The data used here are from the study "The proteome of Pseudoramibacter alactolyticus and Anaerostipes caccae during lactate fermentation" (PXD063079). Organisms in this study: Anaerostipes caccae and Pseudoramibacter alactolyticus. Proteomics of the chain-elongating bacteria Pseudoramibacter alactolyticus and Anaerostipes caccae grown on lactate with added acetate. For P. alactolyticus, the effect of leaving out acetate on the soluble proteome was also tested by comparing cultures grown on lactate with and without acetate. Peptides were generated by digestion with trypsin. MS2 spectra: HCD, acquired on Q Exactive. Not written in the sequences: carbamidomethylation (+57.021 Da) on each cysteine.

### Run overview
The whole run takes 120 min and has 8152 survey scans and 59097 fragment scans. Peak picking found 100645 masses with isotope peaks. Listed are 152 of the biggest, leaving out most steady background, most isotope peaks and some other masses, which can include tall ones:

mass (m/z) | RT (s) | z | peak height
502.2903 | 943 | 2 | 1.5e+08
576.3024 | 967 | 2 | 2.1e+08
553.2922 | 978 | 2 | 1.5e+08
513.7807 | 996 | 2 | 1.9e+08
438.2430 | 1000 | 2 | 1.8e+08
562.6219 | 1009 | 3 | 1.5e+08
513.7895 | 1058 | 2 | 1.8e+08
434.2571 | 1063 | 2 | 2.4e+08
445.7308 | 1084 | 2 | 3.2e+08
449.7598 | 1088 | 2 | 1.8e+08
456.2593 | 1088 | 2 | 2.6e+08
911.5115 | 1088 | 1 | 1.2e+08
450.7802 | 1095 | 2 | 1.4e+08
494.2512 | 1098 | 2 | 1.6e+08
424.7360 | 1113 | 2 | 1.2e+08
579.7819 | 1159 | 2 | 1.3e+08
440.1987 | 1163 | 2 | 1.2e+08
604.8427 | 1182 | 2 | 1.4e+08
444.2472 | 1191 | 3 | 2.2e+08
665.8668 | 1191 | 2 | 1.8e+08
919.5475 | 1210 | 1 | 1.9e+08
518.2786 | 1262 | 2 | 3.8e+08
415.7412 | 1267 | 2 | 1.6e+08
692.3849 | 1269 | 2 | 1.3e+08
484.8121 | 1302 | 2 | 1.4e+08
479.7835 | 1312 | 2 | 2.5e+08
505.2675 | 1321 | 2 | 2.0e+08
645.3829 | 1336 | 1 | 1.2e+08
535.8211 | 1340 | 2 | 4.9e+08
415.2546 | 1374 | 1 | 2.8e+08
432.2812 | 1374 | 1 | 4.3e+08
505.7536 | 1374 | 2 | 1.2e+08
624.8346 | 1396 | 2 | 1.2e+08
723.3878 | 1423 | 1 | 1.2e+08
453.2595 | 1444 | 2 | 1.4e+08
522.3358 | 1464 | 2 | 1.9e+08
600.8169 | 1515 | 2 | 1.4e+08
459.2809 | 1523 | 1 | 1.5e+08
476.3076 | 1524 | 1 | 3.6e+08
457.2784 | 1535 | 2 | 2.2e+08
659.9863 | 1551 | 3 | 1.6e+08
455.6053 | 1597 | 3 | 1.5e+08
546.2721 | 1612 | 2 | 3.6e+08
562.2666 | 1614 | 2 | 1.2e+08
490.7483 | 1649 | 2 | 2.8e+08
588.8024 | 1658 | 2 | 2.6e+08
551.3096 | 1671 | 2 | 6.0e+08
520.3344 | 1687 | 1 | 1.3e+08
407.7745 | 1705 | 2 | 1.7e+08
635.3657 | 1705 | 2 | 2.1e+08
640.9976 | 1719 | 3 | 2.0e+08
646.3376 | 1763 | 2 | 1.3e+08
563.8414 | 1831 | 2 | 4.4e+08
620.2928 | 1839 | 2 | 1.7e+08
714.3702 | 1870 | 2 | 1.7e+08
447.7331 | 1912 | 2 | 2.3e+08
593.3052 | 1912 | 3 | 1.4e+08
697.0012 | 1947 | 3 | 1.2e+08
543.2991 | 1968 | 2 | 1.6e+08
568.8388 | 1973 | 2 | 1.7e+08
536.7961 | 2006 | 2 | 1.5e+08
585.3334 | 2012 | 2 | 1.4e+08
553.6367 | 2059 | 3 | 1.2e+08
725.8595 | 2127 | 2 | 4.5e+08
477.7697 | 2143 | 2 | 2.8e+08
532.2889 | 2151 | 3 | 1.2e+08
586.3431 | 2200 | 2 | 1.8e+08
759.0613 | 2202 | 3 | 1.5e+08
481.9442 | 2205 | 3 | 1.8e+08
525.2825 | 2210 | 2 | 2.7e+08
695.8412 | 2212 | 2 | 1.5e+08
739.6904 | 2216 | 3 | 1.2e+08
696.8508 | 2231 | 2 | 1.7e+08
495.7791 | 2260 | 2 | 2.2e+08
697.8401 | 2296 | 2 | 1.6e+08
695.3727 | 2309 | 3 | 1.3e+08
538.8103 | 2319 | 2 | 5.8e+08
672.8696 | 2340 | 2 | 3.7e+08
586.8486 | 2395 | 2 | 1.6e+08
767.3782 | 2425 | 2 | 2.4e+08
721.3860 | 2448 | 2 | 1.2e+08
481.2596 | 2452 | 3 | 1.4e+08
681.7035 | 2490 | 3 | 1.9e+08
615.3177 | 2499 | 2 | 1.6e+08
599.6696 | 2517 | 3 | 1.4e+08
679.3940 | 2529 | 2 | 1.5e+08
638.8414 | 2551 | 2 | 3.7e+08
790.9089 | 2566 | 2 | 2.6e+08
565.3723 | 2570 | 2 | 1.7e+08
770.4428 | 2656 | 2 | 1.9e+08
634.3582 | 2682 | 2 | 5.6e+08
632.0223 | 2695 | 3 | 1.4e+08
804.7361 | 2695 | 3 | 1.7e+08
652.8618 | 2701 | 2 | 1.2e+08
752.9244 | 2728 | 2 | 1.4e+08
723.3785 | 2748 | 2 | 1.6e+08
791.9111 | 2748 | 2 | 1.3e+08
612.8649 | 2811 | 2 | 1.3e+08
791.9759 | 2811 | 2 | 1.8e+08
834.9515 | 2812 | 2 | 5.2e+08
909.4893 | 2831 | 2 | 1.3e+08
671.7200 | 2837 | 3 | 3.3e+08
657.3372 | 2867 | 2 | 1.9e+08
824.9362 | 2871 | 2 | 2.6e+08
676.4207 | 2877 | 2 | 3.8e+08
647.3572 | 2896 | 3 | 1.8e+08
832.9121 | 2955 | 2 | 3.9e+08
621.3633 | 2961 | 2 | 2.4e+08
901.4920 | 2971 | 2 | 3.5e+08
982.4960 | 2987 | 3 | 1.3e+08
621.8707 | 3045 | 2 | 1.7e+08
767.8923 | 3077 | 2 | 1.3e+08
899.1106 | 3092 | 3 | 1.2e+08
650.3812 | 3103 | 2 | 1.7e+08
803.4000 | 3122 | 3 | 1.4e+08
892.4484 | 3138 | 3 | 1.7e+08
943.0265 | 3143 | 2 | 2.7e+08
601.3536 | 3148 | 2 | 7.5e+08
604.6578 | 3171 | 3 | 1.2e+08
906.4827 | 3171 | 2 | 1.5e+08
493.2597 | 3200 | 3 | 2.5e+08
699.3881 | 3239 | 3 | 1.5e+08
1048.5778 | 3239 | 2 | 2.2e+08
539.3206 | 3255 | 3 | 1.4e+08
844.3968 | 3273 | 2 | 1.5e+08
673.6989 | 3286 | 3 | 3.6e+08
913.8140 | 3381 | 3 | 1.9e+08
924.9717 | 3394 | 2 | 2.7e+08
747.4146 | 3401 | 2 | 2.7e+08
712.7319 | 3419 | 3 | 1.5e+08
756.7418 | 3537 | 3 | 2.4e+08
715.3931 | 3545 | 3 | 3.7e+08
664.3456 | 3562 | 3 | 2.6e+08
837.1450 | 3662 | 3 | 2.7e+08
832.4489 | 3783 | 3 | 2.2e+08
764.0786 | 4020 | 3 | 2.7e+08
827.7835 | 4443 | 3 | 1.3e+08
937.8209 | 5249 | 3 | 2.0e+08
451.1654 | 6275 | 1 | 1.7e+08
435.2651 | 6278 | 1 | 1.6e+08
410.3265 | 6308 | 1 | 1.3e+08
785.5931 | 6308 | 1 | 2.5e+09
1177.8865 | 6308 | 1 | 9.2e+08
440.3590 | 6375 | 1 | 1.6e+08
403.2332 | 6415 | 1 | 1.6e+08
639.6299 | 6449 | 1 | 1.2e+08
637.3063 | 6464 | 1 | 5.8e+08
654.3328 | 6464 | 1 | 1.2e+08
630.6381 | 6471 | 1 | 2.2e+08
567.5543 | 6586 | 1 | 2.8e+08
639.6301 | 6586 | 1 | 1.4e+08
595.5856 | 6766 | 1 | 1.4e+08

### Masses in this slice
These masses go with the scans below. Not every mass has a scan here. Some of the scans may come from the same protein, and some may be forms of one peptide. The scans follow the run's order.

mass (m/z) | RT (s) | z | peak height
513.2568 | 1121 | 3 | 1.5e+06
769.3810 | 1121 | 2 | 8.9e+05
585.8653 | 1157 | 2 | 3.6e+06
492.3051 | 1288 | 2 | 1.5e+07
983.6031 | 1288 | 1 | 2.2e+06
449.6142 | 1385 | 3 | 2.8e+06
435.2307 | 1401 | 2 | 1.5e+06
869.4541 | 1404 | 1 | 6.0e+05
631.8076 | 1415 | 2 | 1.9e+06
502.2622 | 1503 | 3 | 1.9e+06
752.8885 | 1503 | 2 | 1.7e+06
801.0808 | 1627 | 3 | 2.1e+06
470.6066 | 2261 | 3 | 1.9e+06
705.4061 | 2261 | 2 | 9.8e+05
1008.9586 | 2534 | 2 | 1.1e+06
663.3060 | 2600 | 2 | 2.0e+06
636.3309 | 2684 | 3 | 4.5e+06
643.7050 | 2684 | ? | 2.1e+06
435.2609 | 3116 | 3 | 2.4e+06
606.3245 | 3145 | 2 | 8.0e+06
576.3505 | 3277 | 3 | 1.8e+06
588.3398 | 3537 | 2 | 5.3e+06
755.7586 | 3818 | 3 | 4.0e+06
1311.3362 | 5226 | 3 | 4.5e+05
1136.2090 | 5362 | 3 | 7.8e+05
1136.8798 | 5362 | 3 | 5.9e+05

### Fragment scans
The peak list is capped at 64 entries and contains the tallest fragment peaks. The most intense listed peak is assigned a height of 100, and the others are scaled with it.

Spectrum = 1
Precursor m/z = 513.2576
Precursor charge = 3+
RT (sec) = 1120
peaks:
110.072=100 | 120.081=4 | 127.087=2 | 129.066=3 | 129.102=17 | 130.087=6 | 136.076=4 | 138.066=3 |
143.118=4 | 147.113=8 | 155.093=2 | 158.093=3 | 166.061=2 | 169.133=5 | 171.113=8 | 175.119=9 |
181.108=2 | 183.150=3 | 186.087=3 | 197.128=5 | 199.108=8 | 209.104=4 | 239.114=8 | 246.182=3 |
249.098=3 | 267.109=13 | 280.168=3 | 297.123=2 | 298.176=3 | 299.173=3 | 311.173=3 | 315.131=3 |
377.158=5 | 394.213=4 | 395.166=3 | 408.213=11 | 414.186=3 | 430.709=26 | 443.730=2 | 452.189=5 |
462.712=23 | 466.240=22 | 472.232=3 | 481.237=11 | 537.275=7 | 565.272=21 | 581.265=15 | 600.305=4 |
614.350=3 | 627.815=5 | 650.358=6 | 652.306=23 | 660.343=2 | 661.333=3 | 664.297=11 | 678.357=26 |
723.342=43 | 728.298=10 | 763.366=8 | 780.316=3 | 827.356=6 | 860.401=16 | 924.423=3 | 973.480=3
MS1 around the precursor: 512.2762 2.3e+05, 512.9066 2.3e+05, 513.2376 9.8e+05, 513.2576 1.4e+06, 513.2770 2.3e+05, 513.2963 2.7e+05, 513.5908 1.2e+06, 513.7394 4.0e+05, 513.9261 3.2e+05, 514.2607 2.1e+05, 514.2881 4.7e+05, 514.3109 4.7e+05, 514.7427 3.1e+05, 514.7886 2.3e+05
Peptide call: HEQGLIHAADGYAR
Reliability: almost certain
Also possible: -
Peaks accounted for: 110.072 [Imm-H] | 136.076 [Imm-Y] | 143.118 [int GL-CO] | 158.093 [y1-NH3] | 171.113 [int GL] | 175.119 [y1] | 181.108 [int HA-CO] | 186.087 [int QG] | 209.104 [int HA] | 239.114 [a2] | 249.098 [b2-H2O] | 267.109 [b2] | 299.173 [int QGL] | 315.131 [int EQG] | 377.158 [b3-H2O] | 395.166 [b3] | 408.213 [b7²⁺] | 430.709 [y8²⁺] | 443.730 [b8²⁺] | 452.189 [b4] | 466.240 [y4] | 537.275 [a5] | 565.272 [b5] | 581.265 [y5] | 627.815 [y12-NH3²⁺] | 650.358 [a6] | 652.306 [y6] | 660.343 [b6-H2O] | 661.333 [b6-NH3] | 678.357 [b6] | 723.342 [y7] | 860.401 [y8] | 973.480 [y9]

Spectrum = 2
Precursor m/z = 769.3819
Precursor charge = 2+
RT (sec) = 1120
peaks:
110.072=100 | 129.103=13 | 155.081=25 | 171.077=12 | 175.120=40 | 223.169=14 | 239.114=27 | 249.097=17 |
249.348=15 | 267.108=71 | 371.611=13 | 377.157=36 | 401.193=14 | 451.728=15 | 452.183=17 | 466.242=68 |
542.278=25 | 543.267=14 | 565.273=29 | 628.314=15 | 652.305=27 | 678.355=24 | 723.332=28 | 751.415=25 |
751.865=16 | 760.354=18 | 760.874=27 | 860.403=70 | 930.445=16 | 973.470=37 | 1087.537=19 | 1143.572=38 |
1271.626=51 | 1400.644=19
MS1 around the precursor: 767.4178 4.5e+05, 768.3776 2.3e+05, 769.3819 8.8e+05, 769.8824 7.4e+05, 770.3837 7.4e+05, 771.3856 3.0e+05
The same neutral mass as scan 1, at another charge and at about the same time. Shared peaks include that scan's b5, b6, y1, y4, y6, y7, y8 and y9.
Peptide call: HEQGLIHAADGYAR
Reliability: almost certain
Also possible: -
Peaks accounted for: 110.072 [Imm-H] | 175.120 [y1] | 239.114 [a2] | 249.097 [b2-H2O] | 267.108 [b2] | 377.157 [b3-H2O] | 452.183 [b4] | 466.242 [y4] | 565.273 [b5] | 652.305 [y6] | 678.355 [b6] | 723.332 [y7] | 760.874 [precursor-NH3²⁺] | 860.403 [y8] | 973.470 [y9] | 1143.572 [y11] | 1271.626 [y12]

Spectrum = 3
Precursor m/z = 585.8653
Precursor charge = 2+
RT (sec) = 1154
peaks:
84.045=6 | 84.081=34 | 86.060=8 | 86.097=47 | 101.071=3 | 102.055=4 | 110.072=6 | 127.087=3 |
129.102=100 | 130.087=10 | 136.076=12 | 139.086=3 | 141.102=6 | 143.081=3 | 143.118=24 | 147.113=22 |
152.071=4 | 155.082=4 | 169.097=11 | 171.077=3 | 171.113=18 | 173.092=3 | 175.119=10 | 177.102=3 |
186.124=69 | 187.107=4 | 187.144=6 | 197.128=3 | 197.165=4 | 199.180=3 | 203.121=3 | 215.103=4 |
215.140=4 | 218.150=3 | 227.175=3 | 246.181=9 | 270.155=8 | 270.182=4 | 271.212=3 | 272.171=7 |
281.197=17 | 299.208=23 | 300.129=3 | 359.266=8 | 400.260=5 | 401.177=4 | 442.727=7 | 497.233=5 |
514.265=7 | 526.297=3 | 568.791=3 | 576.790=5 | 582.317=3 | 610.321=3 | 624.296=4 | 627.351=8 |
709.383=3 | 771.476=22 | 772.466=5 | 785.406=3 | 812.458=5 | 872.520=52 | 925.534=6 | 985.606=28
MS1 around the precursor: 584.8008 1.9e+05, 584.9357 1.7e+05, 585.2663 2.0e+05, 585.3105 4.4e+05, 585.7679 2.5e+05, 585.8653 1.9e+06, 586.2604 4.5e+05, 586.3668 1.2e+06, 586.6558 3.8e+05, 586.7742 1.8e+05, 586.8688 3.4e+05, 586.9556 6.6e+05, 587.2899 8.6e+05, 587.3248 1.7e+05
Peptide call: GKITGNQLLVK
Reliability: almost certain
Also possible: -
Peaks accounted for: 84.045 [Imm-Q-NH3] | 84.081 [Imm-K-NH3] | 86.097 [Imm-L/I] | 101.071 [Imm-Q] | 129.102 [y1-H2O] | 130.087 [y1-NH3] | 147.113 [y1] | 169.097 [b2-NH3] | 186.124 [b2] | 187.144 [int IT-CO] | 197.128 [int IT-H2O] | 199.180 [int LL-CO] | 215.140 [int IT] | 227.175 [int LL] | 246.181 [y2] | 271.212 [a3] | 281.197 [b3-H2O] | 299.208 [b3] | 300.129 [int GNQ] | 359.266 [y3] | 400.260 [b4] | 401.177 [int TGNQ] | 771.476 [y7] | 812.458 [b8] | 872.520 [y8] | 985.606 [y9]

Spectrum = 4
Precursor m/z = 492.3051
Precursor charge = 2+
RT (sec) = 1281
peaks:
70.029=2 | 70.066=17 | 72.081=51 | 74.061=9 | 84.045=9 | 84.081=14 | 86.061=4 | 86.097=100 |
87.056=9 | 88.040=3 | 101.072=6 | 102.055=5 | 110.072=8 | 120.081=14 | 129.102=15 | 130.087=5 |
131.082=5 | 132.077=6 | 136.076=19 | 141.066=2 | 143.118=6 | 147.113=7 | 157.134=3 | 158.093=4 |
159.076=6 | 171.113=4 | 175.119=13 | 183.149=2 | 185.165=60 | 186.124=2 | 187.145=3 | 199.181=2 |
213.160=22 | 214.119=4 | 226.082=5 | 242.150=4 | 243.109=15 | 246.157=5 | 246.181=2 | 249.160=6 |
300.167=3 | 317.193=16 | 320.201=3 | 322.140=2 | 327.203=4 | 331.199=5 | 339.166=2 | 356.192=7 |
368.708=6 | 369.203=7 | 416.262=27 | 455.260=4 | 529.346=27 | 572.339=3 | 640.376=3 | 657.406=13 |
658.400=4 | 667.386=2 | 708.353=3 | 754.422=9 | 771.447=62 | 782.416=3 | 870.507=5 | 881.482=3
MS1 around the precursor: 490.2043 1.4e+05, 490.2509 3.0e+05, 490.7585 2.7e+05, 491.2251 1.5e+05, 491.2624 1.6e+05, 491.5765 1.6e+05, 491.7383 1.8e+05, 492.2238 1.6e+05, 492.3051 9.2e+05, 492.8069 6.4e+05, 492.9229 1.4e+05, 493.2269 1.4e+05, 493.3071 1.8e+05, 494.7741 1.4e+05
Peptide call: LVNQLVAAR
Reliability: almost certain
Also possible: -
Peaks accounted for: 72.081 [Imm-V] | 84.045 [Imm-Q-NH3] | 86.097 [Imm-L/I] | 87.056 [Imm-N] | 101.072 [Imm-Q] | 143.118 [int VA-CO] | 158.093 [y1-NH3] | 171.113 [int VA] | 175.119 [y1] | 185.165 [a2] | 186.124 [int VN-CO] | 213.160 [b2] | 214.119 [int VN] | 242.150 [int QL] | 243.109 [int NQ] | 246.157 [y2] | 300.167 [y3-NH3] | 317.193 [y3] | 327.203 [b3] | 356.192 [int NQL] | 416.262 [y4] | 455.260 [b4] | 529.346 [y5] | 640.376 [y6-NH3] | 657.406 [y6] | 754.422 [y7-NH3] | 771.447 [y7] | 870.507 [y8]

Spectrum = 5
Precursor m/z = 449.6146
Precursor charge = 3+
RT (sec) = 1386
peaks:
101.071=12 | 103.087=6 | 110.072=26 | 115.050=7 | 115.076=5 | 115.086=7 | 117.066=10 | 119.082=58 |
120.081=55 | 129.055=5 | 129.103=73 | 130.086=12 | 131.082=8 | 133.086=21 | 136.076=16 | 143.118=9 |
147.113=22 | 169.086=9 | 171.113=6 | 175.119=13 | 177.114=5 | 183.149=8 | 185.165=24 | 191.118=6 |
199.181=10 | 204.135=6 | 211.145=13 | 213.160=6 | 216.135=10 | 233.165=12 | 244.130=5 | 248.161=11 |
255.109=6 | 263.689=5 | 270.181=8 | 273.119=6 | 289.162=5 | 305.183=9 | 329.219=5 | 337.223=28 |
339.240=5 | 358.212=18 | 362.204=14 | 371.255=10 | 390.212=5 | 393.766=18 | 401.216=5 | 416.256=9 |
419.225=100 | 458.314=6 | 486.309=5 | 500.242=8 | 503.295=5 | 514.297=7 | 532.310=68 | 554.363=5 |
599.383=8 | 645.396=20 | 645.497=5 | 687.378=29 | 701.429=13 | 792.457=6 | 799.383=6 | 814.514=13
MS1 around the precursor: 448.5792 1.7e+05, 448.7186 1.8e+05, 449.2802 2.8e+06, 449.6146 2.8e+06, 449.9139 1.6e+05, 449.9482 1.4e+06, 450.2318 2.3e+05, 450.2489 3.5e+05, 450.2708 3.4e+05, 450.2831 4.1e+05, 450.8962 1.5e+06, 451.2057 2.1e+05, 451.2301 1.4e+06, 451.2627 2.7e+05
Peptide call: SKKPLFLIGGGTK with an M+1 precursor
Reliability: almost certain
Also possible: -
Peaks accounted for: 120.081 [Imm-F] | 129.103 [y1-H2O] | 130.086 [y1-NH3] | 147.113 [y1] | 216.135 [b2] | 248.161 [y2] | 273.119 [int GGGT] | 305.183 [y3] | 339.240 [int KPL] | 358.212 [int PLF] | 362.204 [y4] | 401.216 [y5-H2O] | 419.225 [y5] | 486.309 [int KPLF] | 514.297 [y6-H2O] | 532.310 [y6] | 554.363 [b5] | 645.396 [y7] | 701.429 [b6] | 792.457 [y8] | 814.514 [b7]

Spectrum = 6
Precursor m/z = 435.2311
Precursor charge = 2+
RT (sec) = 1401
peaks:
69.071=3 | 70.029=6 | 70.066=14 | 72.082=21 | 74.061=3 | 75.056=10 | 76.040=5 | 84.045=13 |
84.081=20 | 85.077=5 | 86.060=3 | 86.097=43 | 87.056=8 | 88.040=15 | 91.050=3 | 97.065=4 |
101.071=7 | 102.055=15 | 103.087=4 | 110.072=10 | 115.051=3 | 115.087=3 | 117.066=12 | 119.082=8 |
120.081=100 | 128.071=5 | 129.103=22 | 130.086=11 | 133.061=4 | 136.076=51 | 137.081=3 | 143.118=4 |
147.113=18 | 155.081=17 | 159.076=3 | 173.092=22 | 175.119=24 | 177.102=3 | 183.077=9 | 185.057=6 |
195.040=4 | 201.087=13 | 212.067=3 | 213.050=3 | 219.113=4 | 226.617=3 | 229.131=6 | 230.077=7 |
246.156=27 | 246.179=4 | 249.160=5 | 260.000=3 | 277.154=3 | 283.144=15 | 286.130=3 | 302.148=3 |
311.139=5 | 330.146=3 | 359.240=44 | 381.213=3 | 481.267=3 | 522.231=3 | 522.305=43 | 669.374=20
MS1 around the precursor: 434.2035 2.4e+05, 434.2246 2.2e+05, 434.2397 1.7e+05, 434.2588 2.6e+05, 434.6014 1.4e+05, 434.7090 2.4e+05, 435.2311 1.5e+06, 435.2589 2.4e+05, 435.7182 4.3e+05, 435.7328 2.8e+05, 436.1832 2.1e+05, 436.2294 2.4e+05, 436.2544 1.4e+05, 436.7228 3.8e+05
Peptide call: EAFYIAR
Reliability: almost certain
Also possible: -
Peaks accounted for: 84.045 [Imm-E-H2O] | 86.097 [Imm-L/I] | 102.055 [a1] | 120.081 [Imm-F] | 136.076 [Imm-Y] | 137.081 [Imm-Y M+1] | 173.092 [a2] | 175.119 [y1] | 183.077 [b2-H2O] | 201.087 [b2] | 219.113 [int AF] | 229.131 [y2-NH3] | 246.156 [y2] | 249.160 [int YI-CO] | 277.154 [int YI] | 283.144 [int FY-CO] | 311.139 [int FY] | 330.146 [b3-H2O] | 359.240 [y3] | 522.305 [y4] | 669.374 [y5]

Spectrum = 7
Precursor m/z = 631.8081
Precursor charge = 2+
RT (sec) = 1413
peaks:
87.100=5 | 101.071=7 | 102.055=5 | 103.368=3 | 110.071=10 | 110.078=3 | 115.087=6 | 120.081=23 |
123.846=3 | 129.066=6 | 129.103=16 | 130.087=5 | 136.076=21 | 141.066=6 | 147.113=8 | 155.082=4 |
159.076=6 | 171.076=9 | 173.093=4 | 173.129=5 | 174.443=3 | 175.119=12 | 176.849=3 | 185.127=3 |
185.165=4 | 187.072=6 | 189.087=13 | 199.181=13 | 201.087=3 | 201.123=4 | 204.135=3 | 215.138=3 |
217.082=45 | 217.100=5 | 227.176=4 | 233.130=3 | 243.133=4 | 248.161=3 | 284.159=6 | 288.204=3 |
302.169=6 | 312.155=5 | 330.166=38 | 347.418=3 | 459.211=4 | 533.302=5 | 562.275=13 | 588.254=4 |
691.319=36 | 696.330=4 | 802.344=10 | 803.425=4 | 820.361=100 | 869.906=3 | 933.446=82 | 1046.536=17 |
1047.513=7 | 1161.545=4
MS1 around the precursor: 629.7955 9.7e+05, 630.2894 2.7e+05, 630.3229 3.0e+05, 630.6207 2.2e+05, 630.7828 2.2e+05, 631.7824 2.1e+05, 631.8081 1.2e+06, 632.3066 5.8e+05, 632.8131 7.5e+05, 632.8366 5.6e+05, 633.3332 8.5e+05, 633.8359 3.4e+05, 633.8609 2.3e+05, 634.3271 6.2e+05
Peptide call: TDIIEECNIR
Reliability: almost certain
Also possible: -
Peaks accounted for: 102.055 [Imm-E] | 175.119 [y1] | 189.087 [a2] | 199.181 [int II-CO] | 215.138 [int IE-CO] | 217.082 [b2] | 227.176 [int II] | 243.133 [int IE] | 288.204 [y2] | 302.169 [a3] | 312.155 [b3-H2O] | 330.166 [b3] | 562.275 [y4] | 691.319 [y5] | 802.344 [y6-H2O] | 820.361 [y6] | 933.446 [y7] | 1046.536 [y8] | 1161.545 [y9]

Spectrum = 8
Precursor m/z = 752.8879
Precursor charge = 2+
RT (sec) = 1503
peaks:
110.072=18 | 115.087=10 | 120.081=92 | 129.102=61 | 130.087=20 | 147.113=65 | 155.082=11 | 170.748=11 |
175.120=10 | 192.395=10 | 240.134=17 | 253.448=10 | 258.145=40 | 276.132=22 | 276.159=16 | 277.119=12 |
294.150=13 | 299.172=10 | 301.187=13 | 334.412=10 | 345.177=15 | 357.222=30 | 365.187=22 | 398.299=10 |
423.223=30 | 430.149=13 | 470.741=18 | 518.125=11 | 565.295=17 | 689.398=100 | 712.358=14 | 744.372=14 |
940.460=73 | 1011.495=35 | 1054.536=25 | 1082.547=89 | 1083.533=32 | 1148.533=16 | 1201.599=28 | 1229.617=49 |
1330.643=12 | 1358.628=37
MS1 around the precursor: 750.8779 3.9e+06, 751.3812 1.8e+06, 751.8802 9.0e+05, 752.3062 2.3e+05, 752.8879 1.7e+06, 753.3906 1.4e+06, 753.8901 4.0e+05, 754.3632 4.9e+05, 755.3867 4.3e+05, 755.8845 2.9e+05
Peptide call: VTRPEEIDAAFEK
Reliability: almost certain
Also possible: -
Peaks accounted for: 120.081 [Imm-F] | 129.102 [y1-H2O] | 130.087 [y1-NH3] | 147.113 [y1] | 258.145 [y2-H2O] | 276.159 [y2] | 277.119 [int FE] | 357.222 [b3] | 423.223 [y3] | 470.741 [b8²⁺] | 565.295 [y5] | 712.358 [b6] | 744.372 [precursor-NH3²⁺] | 940.460 [b8] | 1011.495 [b9] | 1082.547 [b10] | 1148.533 [y10] | 1229.617 [b11]

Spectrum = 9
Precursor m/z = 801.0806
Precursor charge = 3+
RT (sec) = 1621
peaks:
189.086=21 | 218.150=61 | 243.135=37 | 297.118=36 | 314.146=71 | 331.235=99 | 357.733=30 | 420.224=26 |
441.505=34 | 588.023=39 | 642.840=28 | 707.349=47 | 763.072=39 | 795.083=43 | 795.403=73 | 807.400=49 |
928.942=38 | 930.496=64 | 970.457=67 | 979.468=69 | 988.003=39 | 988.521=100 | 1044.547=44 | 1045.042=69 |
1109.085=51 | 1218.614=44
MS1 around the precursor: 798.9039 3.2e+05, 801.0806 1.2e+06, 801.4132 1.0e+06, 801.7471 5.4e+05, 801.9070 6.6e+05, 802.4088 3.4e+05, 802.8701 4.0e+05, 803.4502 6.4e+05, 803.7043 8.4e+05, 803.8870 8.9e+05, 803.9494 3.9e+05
Peptide call: NAQIDKREDLTEAEENTIIAK
Reliability: almost certain
Also possible: -
Peaks accounted for: 218.150 [y2] | 297.118 [b3-NH3] | 314.146 [b3] | 331.235 [y3] | 642.840 [b11²⁺] | 707.349 [b12²⁺] | 763.072 [y20³⁺] | 795.083 [precursor-H2O³⁺] | 795.403 [precursor-NH3³⁺] | 807.400 [b14²⁺] | 928.942 [b16²⁺] | 930.496 [y16²⁺] | 970.457 [b17-H2O²⁺] | 979.468 [b17²⁺] | 988.003 [y17²⁺] | 988.521 [y9] | 1044.547 [y18²⁺] | 1045.042 [y18²⁺ M+1] | 1218.614 [y11]

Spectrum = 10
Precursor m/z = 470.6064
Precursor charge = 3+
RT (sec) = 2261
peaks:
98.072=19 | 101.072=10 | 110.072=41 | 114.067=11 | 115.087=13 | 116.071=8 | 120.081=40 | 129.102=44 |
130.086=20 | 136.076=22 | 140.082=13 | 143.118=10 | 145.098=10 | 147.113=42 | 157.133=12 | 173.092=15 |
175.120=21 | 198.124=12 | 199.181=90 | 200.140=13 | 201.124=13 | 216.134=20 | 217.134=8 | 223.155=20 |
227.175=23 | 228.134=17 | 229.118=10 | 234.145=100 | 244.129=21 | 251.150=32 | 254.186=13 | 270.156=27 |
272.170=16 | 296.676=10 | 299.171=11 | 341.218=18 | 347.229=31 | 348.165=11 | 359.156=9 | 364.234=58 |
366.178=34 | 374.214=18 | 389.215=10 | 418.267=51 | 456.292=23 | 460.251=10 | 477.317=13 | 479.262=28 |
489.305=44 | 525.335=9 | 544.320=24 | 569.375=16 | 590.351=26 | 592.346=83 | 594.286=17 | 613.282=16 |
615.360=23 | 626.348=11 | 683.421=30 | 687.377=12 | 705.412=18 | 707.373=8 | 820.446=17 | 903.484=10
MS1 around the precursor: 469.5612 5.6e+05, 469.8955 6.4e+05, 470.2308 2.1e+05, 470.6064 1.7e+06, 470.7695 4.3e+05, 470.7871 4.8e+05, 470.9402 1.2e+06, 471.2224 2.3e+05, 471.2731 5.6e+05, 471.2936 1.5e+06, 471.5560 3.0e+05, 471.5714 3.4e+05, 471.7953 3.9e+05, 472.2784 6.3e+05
Peptide call: IIHIDIDTAAISK
Reliability: almost certain
Also possible: -
Peaks accounted for: 110.072 [Imm-H] | 129.102 [y1-H2O] | 130.086 [y1-NH3] | 145.098 [int TA-CO] | 147.113 [y1] | 173.092 [int TA] | 199.181 [a2] | 201.124 [y4-NH3²⁺] | 216.134 [y2-H2O] | 223.155 [int IH-CO] | 227.175 [b2] | 229.118 [int ID] | 234.145 [y2] | 244.129 [int TAA] | 251.150 [int IH] | 296.676 [b5²⁺] | 347.229 [y3] | 359.156 [int DTAA] | 364.234 [b3] | 366.178 [int HID] | 418.267 [y4] | 477.317 [b4] | 479.262 [int IHID] | 489.305 [y5] | 590.351 [y6] | 592.346 [b5]

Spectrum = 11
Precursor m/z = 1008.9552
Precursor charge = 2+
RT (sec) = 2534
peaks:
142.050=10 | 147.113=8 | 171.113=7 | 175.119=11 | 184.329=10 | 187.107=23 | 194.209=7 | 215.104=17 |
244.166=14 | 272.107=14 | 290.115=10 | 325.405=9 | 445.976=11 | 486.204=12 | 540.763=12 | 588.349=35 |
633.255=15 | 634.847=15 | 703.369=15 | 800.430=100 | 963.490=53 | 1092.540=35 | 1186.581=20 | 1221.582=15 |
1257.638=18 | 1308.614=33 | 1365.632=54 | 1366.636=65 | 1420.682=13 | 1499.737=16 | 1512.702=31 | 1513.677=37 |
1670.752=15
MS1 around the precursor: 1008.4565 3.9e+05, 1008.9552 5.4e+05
Peptide call: DVMGTFGSEEYPDSVNIR with an M+1 precursor
Reliability: almost certain
Also possible: -
Peaks accounted for: 175.119 [y1] | 187.107 [a2] | 215.104 [b2] | 486.204 [b5-H2O] | 588.349 [y5] | 703.369 [y6] | 800.430 [y7] | 963.490 [y8] | 1092.540 [y9] | 1221.582 [y10] | 1308.614 [y11] | 1365.632 [y12] | 1366.636 [y12 M+1] | 1512.702 [y13] | 1670.752 [y15]

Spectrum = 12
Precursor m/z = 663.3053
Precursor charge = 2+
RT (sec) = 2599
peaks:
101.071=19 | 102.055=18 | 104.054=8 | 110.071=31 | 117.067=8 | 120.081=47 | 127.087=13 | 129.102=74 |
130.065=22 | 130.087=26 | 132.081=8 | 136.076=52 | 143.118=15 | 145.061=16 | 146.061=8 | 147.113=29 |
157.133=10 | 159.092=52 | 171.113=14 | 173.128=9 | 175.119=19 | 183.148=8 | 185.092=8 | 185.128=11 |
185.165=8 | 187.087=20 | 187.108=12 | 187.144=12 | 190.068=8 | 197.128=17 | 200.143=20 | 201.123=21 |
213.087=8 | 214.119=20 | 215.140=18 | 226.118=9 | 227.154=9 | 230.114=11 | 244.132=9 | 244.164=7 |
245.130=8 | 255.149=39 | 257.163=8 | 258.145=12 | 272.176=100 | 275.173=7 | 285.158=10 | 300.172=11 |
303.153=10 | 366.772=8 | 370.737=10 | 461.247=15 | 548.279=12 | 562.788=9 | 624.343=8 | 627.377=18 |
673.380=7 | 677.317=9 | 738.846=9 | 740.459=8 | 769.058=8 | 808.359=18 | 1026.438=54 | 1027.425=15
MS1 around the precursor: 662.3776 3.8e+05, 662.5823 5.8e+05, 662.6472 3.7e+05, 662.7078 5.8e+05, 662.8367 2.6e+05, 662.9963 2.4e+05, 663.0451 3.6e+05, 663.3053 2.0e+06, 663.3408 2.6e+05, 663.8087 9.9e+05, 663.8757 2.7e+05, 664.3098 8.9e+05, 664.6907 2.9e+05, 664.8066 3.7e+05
Peptide call: WISMMESWQK
Reliability: almost certain
Also possible: -
Peaks accounted for: 101.071 [Imm-Q] | 102.055 [Imm-E] | 104.054 [Imm-M] | 129.102 [y1-H2O] | 130.087 [y1-NH3] | 147.113 [y1] | 159.092 [Imm-W] | 258.145 [y2-NH3] | 272.176 [a2] | 275.173 [y2] | 300.172 [b2] | 461.247 [y3] | 548.279 [y4] | 677.317 [y5] | 808.359 [y6] | 1026.438 [y8]

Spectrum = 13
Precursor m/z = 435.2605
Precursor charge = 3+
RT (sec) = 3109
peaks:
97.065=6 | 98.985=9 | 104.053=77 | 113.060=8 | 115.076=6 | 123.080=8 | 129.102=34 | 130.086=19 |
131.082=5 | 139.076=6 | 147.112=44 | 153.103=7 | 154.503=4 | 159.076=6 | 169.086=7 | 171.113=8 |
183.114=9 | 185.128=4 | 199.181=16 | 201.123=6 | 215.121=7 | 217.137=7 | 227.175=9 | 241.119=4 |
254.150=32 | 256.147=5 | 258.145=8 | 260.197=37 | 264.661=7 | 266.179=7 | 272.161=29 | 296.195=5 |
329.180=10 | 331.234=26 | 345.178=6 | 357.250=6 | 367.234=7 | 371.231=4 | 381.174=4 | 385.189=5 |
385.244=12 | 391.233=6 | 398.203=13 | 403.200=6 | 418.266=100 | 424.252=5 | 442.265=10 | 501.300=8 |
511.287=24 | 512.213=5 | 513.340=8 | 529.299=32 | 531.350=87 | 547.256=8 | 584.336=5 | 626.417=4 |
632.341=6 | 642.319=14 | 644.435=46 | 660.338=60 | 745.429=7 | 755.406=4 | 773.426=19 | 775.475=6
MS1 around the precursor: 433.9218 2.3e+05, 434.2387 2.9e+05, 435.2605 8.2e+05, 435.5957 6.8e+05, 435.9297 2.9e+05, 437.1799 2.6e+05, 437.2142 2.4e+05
Peptide call: KEALSMLLSALK
Reliability: almost certain
Also possible: -
Peaks accounted for: 104.053 [Imm-M] | 129.102 [y1-H2O] | 130.086 [y1-NH3] | 131.082 [int SA-CO] | 147.112 [y1] | 159.076 [int SA] | 185.128 [int AL] | 199.181 [int LL-CO] | 201.123 [y4-NH3²⁺] | 227.175 [int LL] | 241.119 [b2-NH3] | 254.150 [int ALS-H2O] | 256.147 [b5-H2O²⁺] | 258.145 [b2] | 260.197 [y2] | 266.179 [y5²⁺] | 272.161 [int ALS] | 329.180 [b3] | 331.234 [y3] | 385.244 [int LLSA] | 403.200 [int ALSM] | 418.266 [y4] | 424.252 [b4-H2O] | 442.265 [b4] | 501.300 [a5] | 511.287 [b5-H2O] | 513.340 [y5-H2O] | 529.299 [b5] | 531.350 [y5] | 626.417 [y6-H2O] | 632.341 [a6] | 644.435 [y6] | 660.338 [b6] | 745.429 [a7] | 755.406 [b7-H2O] | 773.426 [b7] | 775.475 [y7]

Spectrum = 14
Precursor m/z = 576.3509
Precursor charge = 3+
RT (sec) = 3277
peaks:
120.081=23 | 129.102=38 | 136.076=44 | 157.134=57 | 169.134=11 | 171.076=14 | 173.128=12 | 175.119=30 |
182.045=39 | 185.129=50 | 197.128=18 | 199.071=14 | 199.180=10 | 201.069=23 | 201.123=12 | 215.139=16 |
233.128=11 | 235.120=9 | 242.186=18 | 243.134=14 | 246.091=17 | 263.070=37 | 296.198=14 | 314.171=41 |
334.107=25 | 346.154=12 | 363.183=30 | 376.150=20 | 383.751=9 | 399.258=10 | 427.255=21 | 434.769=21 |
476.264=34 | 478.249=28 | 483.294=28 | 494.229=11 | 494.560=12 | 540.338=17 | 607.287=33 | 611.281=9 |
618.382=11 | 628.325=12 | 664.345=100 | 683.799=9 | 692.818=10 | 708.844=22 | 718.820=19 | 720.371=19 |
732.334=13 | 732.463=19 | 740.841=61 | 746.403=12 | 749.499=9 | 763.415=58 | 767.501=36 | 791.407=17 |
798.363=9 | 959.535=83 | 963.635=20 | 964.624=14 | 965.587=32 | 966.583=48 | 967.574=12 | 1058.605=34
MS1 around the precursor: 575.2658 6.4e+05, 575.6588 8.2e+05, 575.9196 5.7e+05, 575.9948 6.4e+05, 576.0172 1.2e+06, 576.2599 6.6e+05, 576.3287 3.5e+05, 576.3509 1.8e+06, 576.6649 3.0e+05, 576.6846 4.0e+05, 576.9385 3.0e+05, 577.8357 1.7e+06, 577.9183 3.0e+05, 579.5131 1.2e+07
Peptide call: LAEILKVPVVSTIMGR with an M+1 precursor
Reliability: almost certain
Also possible: -
Peaks accounted for: 157.134 [a2] | 169.134 [int VP-CO] | 175.119 [y1] | 185.129 [b2] | 197.128 [int VP] | 215.139 [int TI] | 242.186 [int LK] | 243.134 [int EI] | 296.198 [int VPV] | 314.171 [b3] | 346.154 [y3-NH3] | 363.183 [y3] | 399.258 [a4] | 427.255 [b4] | 476.264 [y4] | 540.338 [b5] | 664.345 [y6] | 749.499 [b7-H2O] | 763.415 [y7] | 767.501 [b7] | 959.535 [y9] | 963.635 [b9] | 1058.605 [y10]

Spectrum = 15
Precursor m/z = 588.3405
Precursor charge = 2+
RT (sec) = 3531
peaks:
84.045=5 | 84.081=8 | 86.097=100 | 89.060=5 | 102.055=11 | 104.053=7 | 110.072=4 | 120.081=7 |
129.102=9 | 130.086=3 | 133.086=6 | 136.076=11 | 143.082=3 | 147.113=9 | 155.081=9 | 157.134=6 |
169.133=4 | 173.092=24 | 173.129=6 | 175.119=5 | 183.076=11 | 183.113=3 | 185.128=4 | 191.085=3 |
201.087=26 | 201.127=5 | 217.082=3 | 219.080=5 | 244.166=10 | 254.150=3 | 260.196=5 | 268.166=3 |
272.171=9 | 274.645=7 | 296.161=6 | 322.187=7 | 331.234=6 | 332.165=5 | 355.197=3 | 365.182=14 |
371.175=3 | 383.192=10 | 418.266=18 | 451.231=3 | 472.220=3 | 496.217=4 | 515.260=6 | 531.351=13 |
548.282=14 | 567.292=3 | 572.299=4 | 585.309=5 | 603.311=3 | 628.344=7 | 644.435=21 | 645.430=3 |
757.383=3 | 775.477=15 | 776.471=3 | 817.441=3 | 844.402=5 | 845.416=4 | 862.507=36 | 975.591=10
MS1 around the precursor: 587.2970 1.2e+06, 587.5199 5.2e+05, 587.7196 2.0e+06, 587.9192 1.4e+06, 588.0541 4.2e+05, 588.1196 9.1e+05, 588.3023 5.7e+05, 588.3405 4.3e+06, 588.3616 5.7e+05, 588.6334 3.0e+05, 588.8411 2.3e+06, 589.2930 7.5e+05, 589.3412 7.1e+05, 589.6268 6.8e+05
Compared with scan 13, the neutral mass is about 128.09 Da lighter. Shared peaks include scan 13's y1, y2, y3, y4, y5, y6 and y7. Moved by the same mass: scan 13's b3 to 201.087 (b2 here).
Peptide call: EALSMLLSALK
Reliability: almost certain
Also possible: -
Peaks accounted for: 84.045 [Imm-E-H2O] | 84.081 [Imm-K-NH3] | 86.097 [Imm-L/I] | 102.055 [a1] | 104.053 [Imm-M] | 129.102 [y1-H2O] | 130.086 [y1-NH3] | 147.113 [y1] | 157.134 [int AL-CO] | 173.092 [a2] | 183.076 [b2-H2O] | 185.128 [int AL] | 191.085 [int SM-CO] | 201.087 [b2] | 219.080 [int SM] | 260.196 [y2] | 296.161 [b3-H2O] | 331.234 [y3] | 332.165 [int LSM] | 383.192 [b4-H2O] | 418.266 [y4] | 531.351 [y5] | 644.435 [y6] | 775.477 [y7] | 862.507 [y8] | 975.591 [y9]

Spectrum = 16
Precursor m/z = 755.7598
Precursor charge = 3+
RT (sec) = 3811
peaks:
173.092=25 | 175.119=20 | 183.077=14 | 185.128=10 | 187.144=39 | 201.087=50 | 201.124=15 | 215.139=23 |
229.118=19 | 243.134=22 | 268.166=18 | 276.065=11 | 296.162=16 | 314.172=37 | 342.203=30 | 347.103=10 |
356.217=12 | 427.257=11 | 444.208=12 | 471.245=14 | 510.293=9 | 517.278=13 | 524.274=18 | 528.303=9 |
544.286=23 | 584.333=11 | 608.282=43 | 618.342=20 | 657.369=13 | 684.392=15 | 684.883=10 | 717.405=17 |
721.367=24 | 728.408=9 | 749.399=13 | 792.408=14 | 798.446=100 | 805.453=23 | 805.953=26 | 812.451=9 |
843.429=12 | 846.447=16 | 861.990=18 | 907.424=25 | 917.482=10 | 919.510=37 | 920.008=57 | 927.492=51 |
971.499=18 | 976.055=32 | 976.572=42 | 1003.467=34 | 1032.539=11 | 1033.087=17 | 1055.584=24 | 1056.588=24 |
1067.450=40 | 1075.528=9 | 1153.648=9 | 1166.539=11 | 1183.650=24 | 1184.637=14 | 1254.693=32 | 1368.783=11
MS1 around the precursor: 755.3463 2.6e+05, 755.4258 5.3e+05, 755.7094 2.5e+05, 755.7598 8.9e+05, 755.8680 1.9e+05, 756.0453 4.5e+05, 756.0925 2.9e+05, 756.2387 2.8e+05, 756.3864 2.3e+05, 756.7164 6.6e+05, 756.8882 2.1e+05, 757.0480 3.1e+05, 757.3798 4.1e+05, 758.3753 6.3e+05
Peptide call: EAILDILELAQKEPALNVER with an M+1 precursor
Reliability: almost certain
Also possible: -
Peaks accounted for: 173.092 [a2] | 175.119 [y1] | 183.077 [b2-H2O] | 185.128 [int AI] | 201.087 [b2] | 201.124 [int LD-CO] | 215.139 [int LE-CO] | 229.118 [int LD] | 243.134 [int LE] | 296.162 [b3-H2O] | 314.172 [b3] | 342.203 [int ILD] | 356.217 [int ILE] | 427.257 [b4] | 471.245 [int DILE] | 517.278 [y4] | 524.274 [b5-H2O] | 528.303 [y9²⁺] | 684.392 [y12²⁺] | 798.446 [y7] | 805.453 [y14²⁺] | 805.953 [y14²⁺ M+1] | 861.990 [y15²⁺] | 919.510 [y16²⁺] | 920.008 [y16²⁺ M+1] | 927.492 [y8] | 976.055 [y17²⁺] | 1055.584 [y9] | 1056.588 [y9 M+1] | 1183.650 [y10] | 1254.693 [y11]

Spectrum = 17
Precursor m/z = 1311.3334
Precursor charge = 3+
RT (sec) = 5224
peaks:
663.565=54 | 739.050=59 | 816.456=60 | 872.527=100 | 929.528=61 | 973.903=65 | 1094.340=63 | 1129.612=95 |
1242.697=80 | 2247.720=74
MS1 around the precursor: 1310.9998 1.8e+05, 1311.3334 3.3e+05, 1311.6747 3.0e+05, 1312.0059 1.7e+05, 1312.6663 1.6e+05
Peptide call: LAVIKEFAPEEM(+15.99)SEEQINSEIDAVLAELGIETPTAK with an M+1 precursor
Reliability: about even
Also possible: LAVIKEFAPEEM(+15.99)SEEQIN(+0.98)SEIDAVLAELGIETPTAK (less likely)
The extra dalton could be deamidation or an isotope peak.
Peaks accounted for (top candidate): 816.456 [y8] | 872.527 [b8] | 929.528 [y9] | 1129.612 [y11] | 1242.697 [y12]

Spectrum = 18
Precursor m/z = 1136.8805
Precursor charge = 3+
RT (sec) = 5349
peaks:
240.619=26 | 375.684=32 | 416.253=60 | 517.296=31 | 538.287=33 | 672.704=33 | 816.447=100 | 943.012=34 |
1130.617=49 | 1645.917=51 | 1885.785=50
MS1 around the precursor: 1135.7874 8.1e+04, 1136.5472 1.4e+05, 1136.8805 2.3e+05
Peptide call: EFAPEEM(+15.99)SEEQINSEIDAVLAELGIETPTAK with an M+2 precursor
Reliability: about even
Also possible: EFAP(+15.99)EEMSEEQINSEIDAVLAELGIETPTAK with an M+2 precursor (less likely)
The fragments leave the site open.
Peaks accounted for (top candidate): 416.253 [y4] | 517.296 [y5] | 816.447 [y8]

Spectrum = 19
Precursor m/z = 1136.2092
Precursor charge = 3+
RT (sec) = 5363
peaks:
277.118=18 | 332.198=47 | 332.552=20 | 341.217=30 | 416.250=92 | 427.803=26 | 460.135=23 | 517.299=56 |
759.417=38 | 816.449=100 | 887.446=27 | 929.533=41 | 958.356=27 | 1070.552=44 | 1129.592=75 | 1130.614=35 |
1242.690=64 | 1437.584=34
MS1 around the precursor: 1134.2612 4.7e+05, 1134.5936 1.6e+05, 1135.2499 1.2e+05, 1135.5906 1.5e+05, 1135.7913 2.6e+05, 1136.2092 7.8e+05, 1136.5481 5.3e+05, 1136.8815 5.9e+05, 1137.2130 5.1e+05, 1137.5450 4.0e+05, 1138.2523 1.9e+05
Peptide call: EFAPEEM(+15.99)SEEQINSEIDAVLAELGIETPTAK
Reliability: highly likely
Also possible: -
Peaks accounted for: 277.118 [b2] | 416.250 [y4] | 517.299 [y5] | 759.417 [y7] | 816.449 [y8] | 929.533 [y9] | 1129.592 [y11] | 1242.690 [y12]

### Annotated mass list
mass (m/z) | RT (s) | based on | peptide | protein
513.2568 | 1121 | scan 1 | HEQGLIHAADGYAR | ilvB
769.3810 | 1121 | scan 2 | HEQGLIHAADGYAR | ilvB
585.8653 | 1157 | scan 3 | GKITGNQLLVK | ilvB
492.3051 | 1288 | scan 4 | LVNQLVAAR | YqeY-like protein (B0MGM2)
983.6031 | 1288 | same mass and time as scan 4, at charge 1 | LVNQLVAAR | YqeY-like protein (B0MGM2)
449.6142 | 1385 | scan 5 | SKKPLFLIGGGTK with an M+1 precursor | ilvB
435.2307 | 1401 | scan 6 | EAFYIAR | ilvB
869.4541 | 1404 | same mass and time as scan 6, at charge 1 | EAFYIAR | ilvB
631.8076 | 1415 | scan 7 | TDIIEECNIR | YqeY-like protein (B0MGM2)
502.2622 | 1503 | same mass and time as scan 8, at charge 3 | VTRPEEIDAAFEK | ilvB
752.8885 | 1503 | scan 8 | VTRPEEIDAAFEK | ilvB
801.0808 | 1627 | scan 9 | NAQIDKREDLTEAEENTIIAK | YqeY-like protein (B0MGM2)
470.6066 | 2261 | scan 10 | IIHIDIDTAAISK | ilvB
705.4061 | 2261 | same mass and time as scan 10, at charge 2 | IIHIDIDTAAISK | ilvB
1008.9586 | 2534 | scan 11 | DVMGTFGSEEYPDSVNIR with an M+1 precursor | ilvB
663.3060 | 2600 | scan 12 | WISMMESWQK | ilvB
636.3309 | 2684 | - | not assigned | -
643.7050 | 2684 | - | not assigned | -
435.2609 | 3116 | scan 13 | KEALSMLLSALK | YqeY-like protein (B0MGM2)
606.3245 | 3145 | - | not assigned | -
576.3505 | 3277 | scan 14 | LAEILKVPVVSTIMGR with an M+1 precursor | ilvB
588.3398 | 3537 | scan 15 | EALSMLLSALK | YqeY-like protein (B0MGM2)
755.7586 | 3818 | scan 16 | EAILDILELAQKEPALNVER with an M+1 precursor | ilvB
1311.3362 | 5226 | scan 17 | LAVIKEFAPEEM(+15.99)SEEQINSEIDAVLAELGIETPTAK with an M+1 precursor (only a guess) | YqeY-like protein (B0MGM2), if the peptide is right
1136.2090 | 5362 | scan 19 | EFAPEEM(+15.99)SEEQINSEIDAVLAELGIETPTAK | YqeY-like protein (B0MGM2)
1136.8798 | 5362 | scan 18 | EFAPEEM(+15.99)SEEQINSEIDAVLAELGIETPTAK with an M+2 precursor (uncertain) | YqeY-like protein (B0MGM2), if the peptide is right

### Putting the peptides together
- Scans 1, 2, 3, 5, 6, 8, 10, 11, 12, 14 and 16: 10 peptides of Acetolactate synthase (ilvB, B0M9P0, Anaerostipes caccae). These scans cover residues 2-12, 50-63, 144-150, 164-181, 204-216, 227-242, 298-310, 324-353 and 529-541 of its 579 residues.
- Scans 4, 7, 9, 13, 15 and 19: 6 peptides of YqeY-like protein (ANACAC_02740, B0MGM2, Anaerostipes caccae). These scans cover residues 41-73, 90-99, 105-135 and 156-164 of its 166 residues. Scans 17 and 18 may belong here too.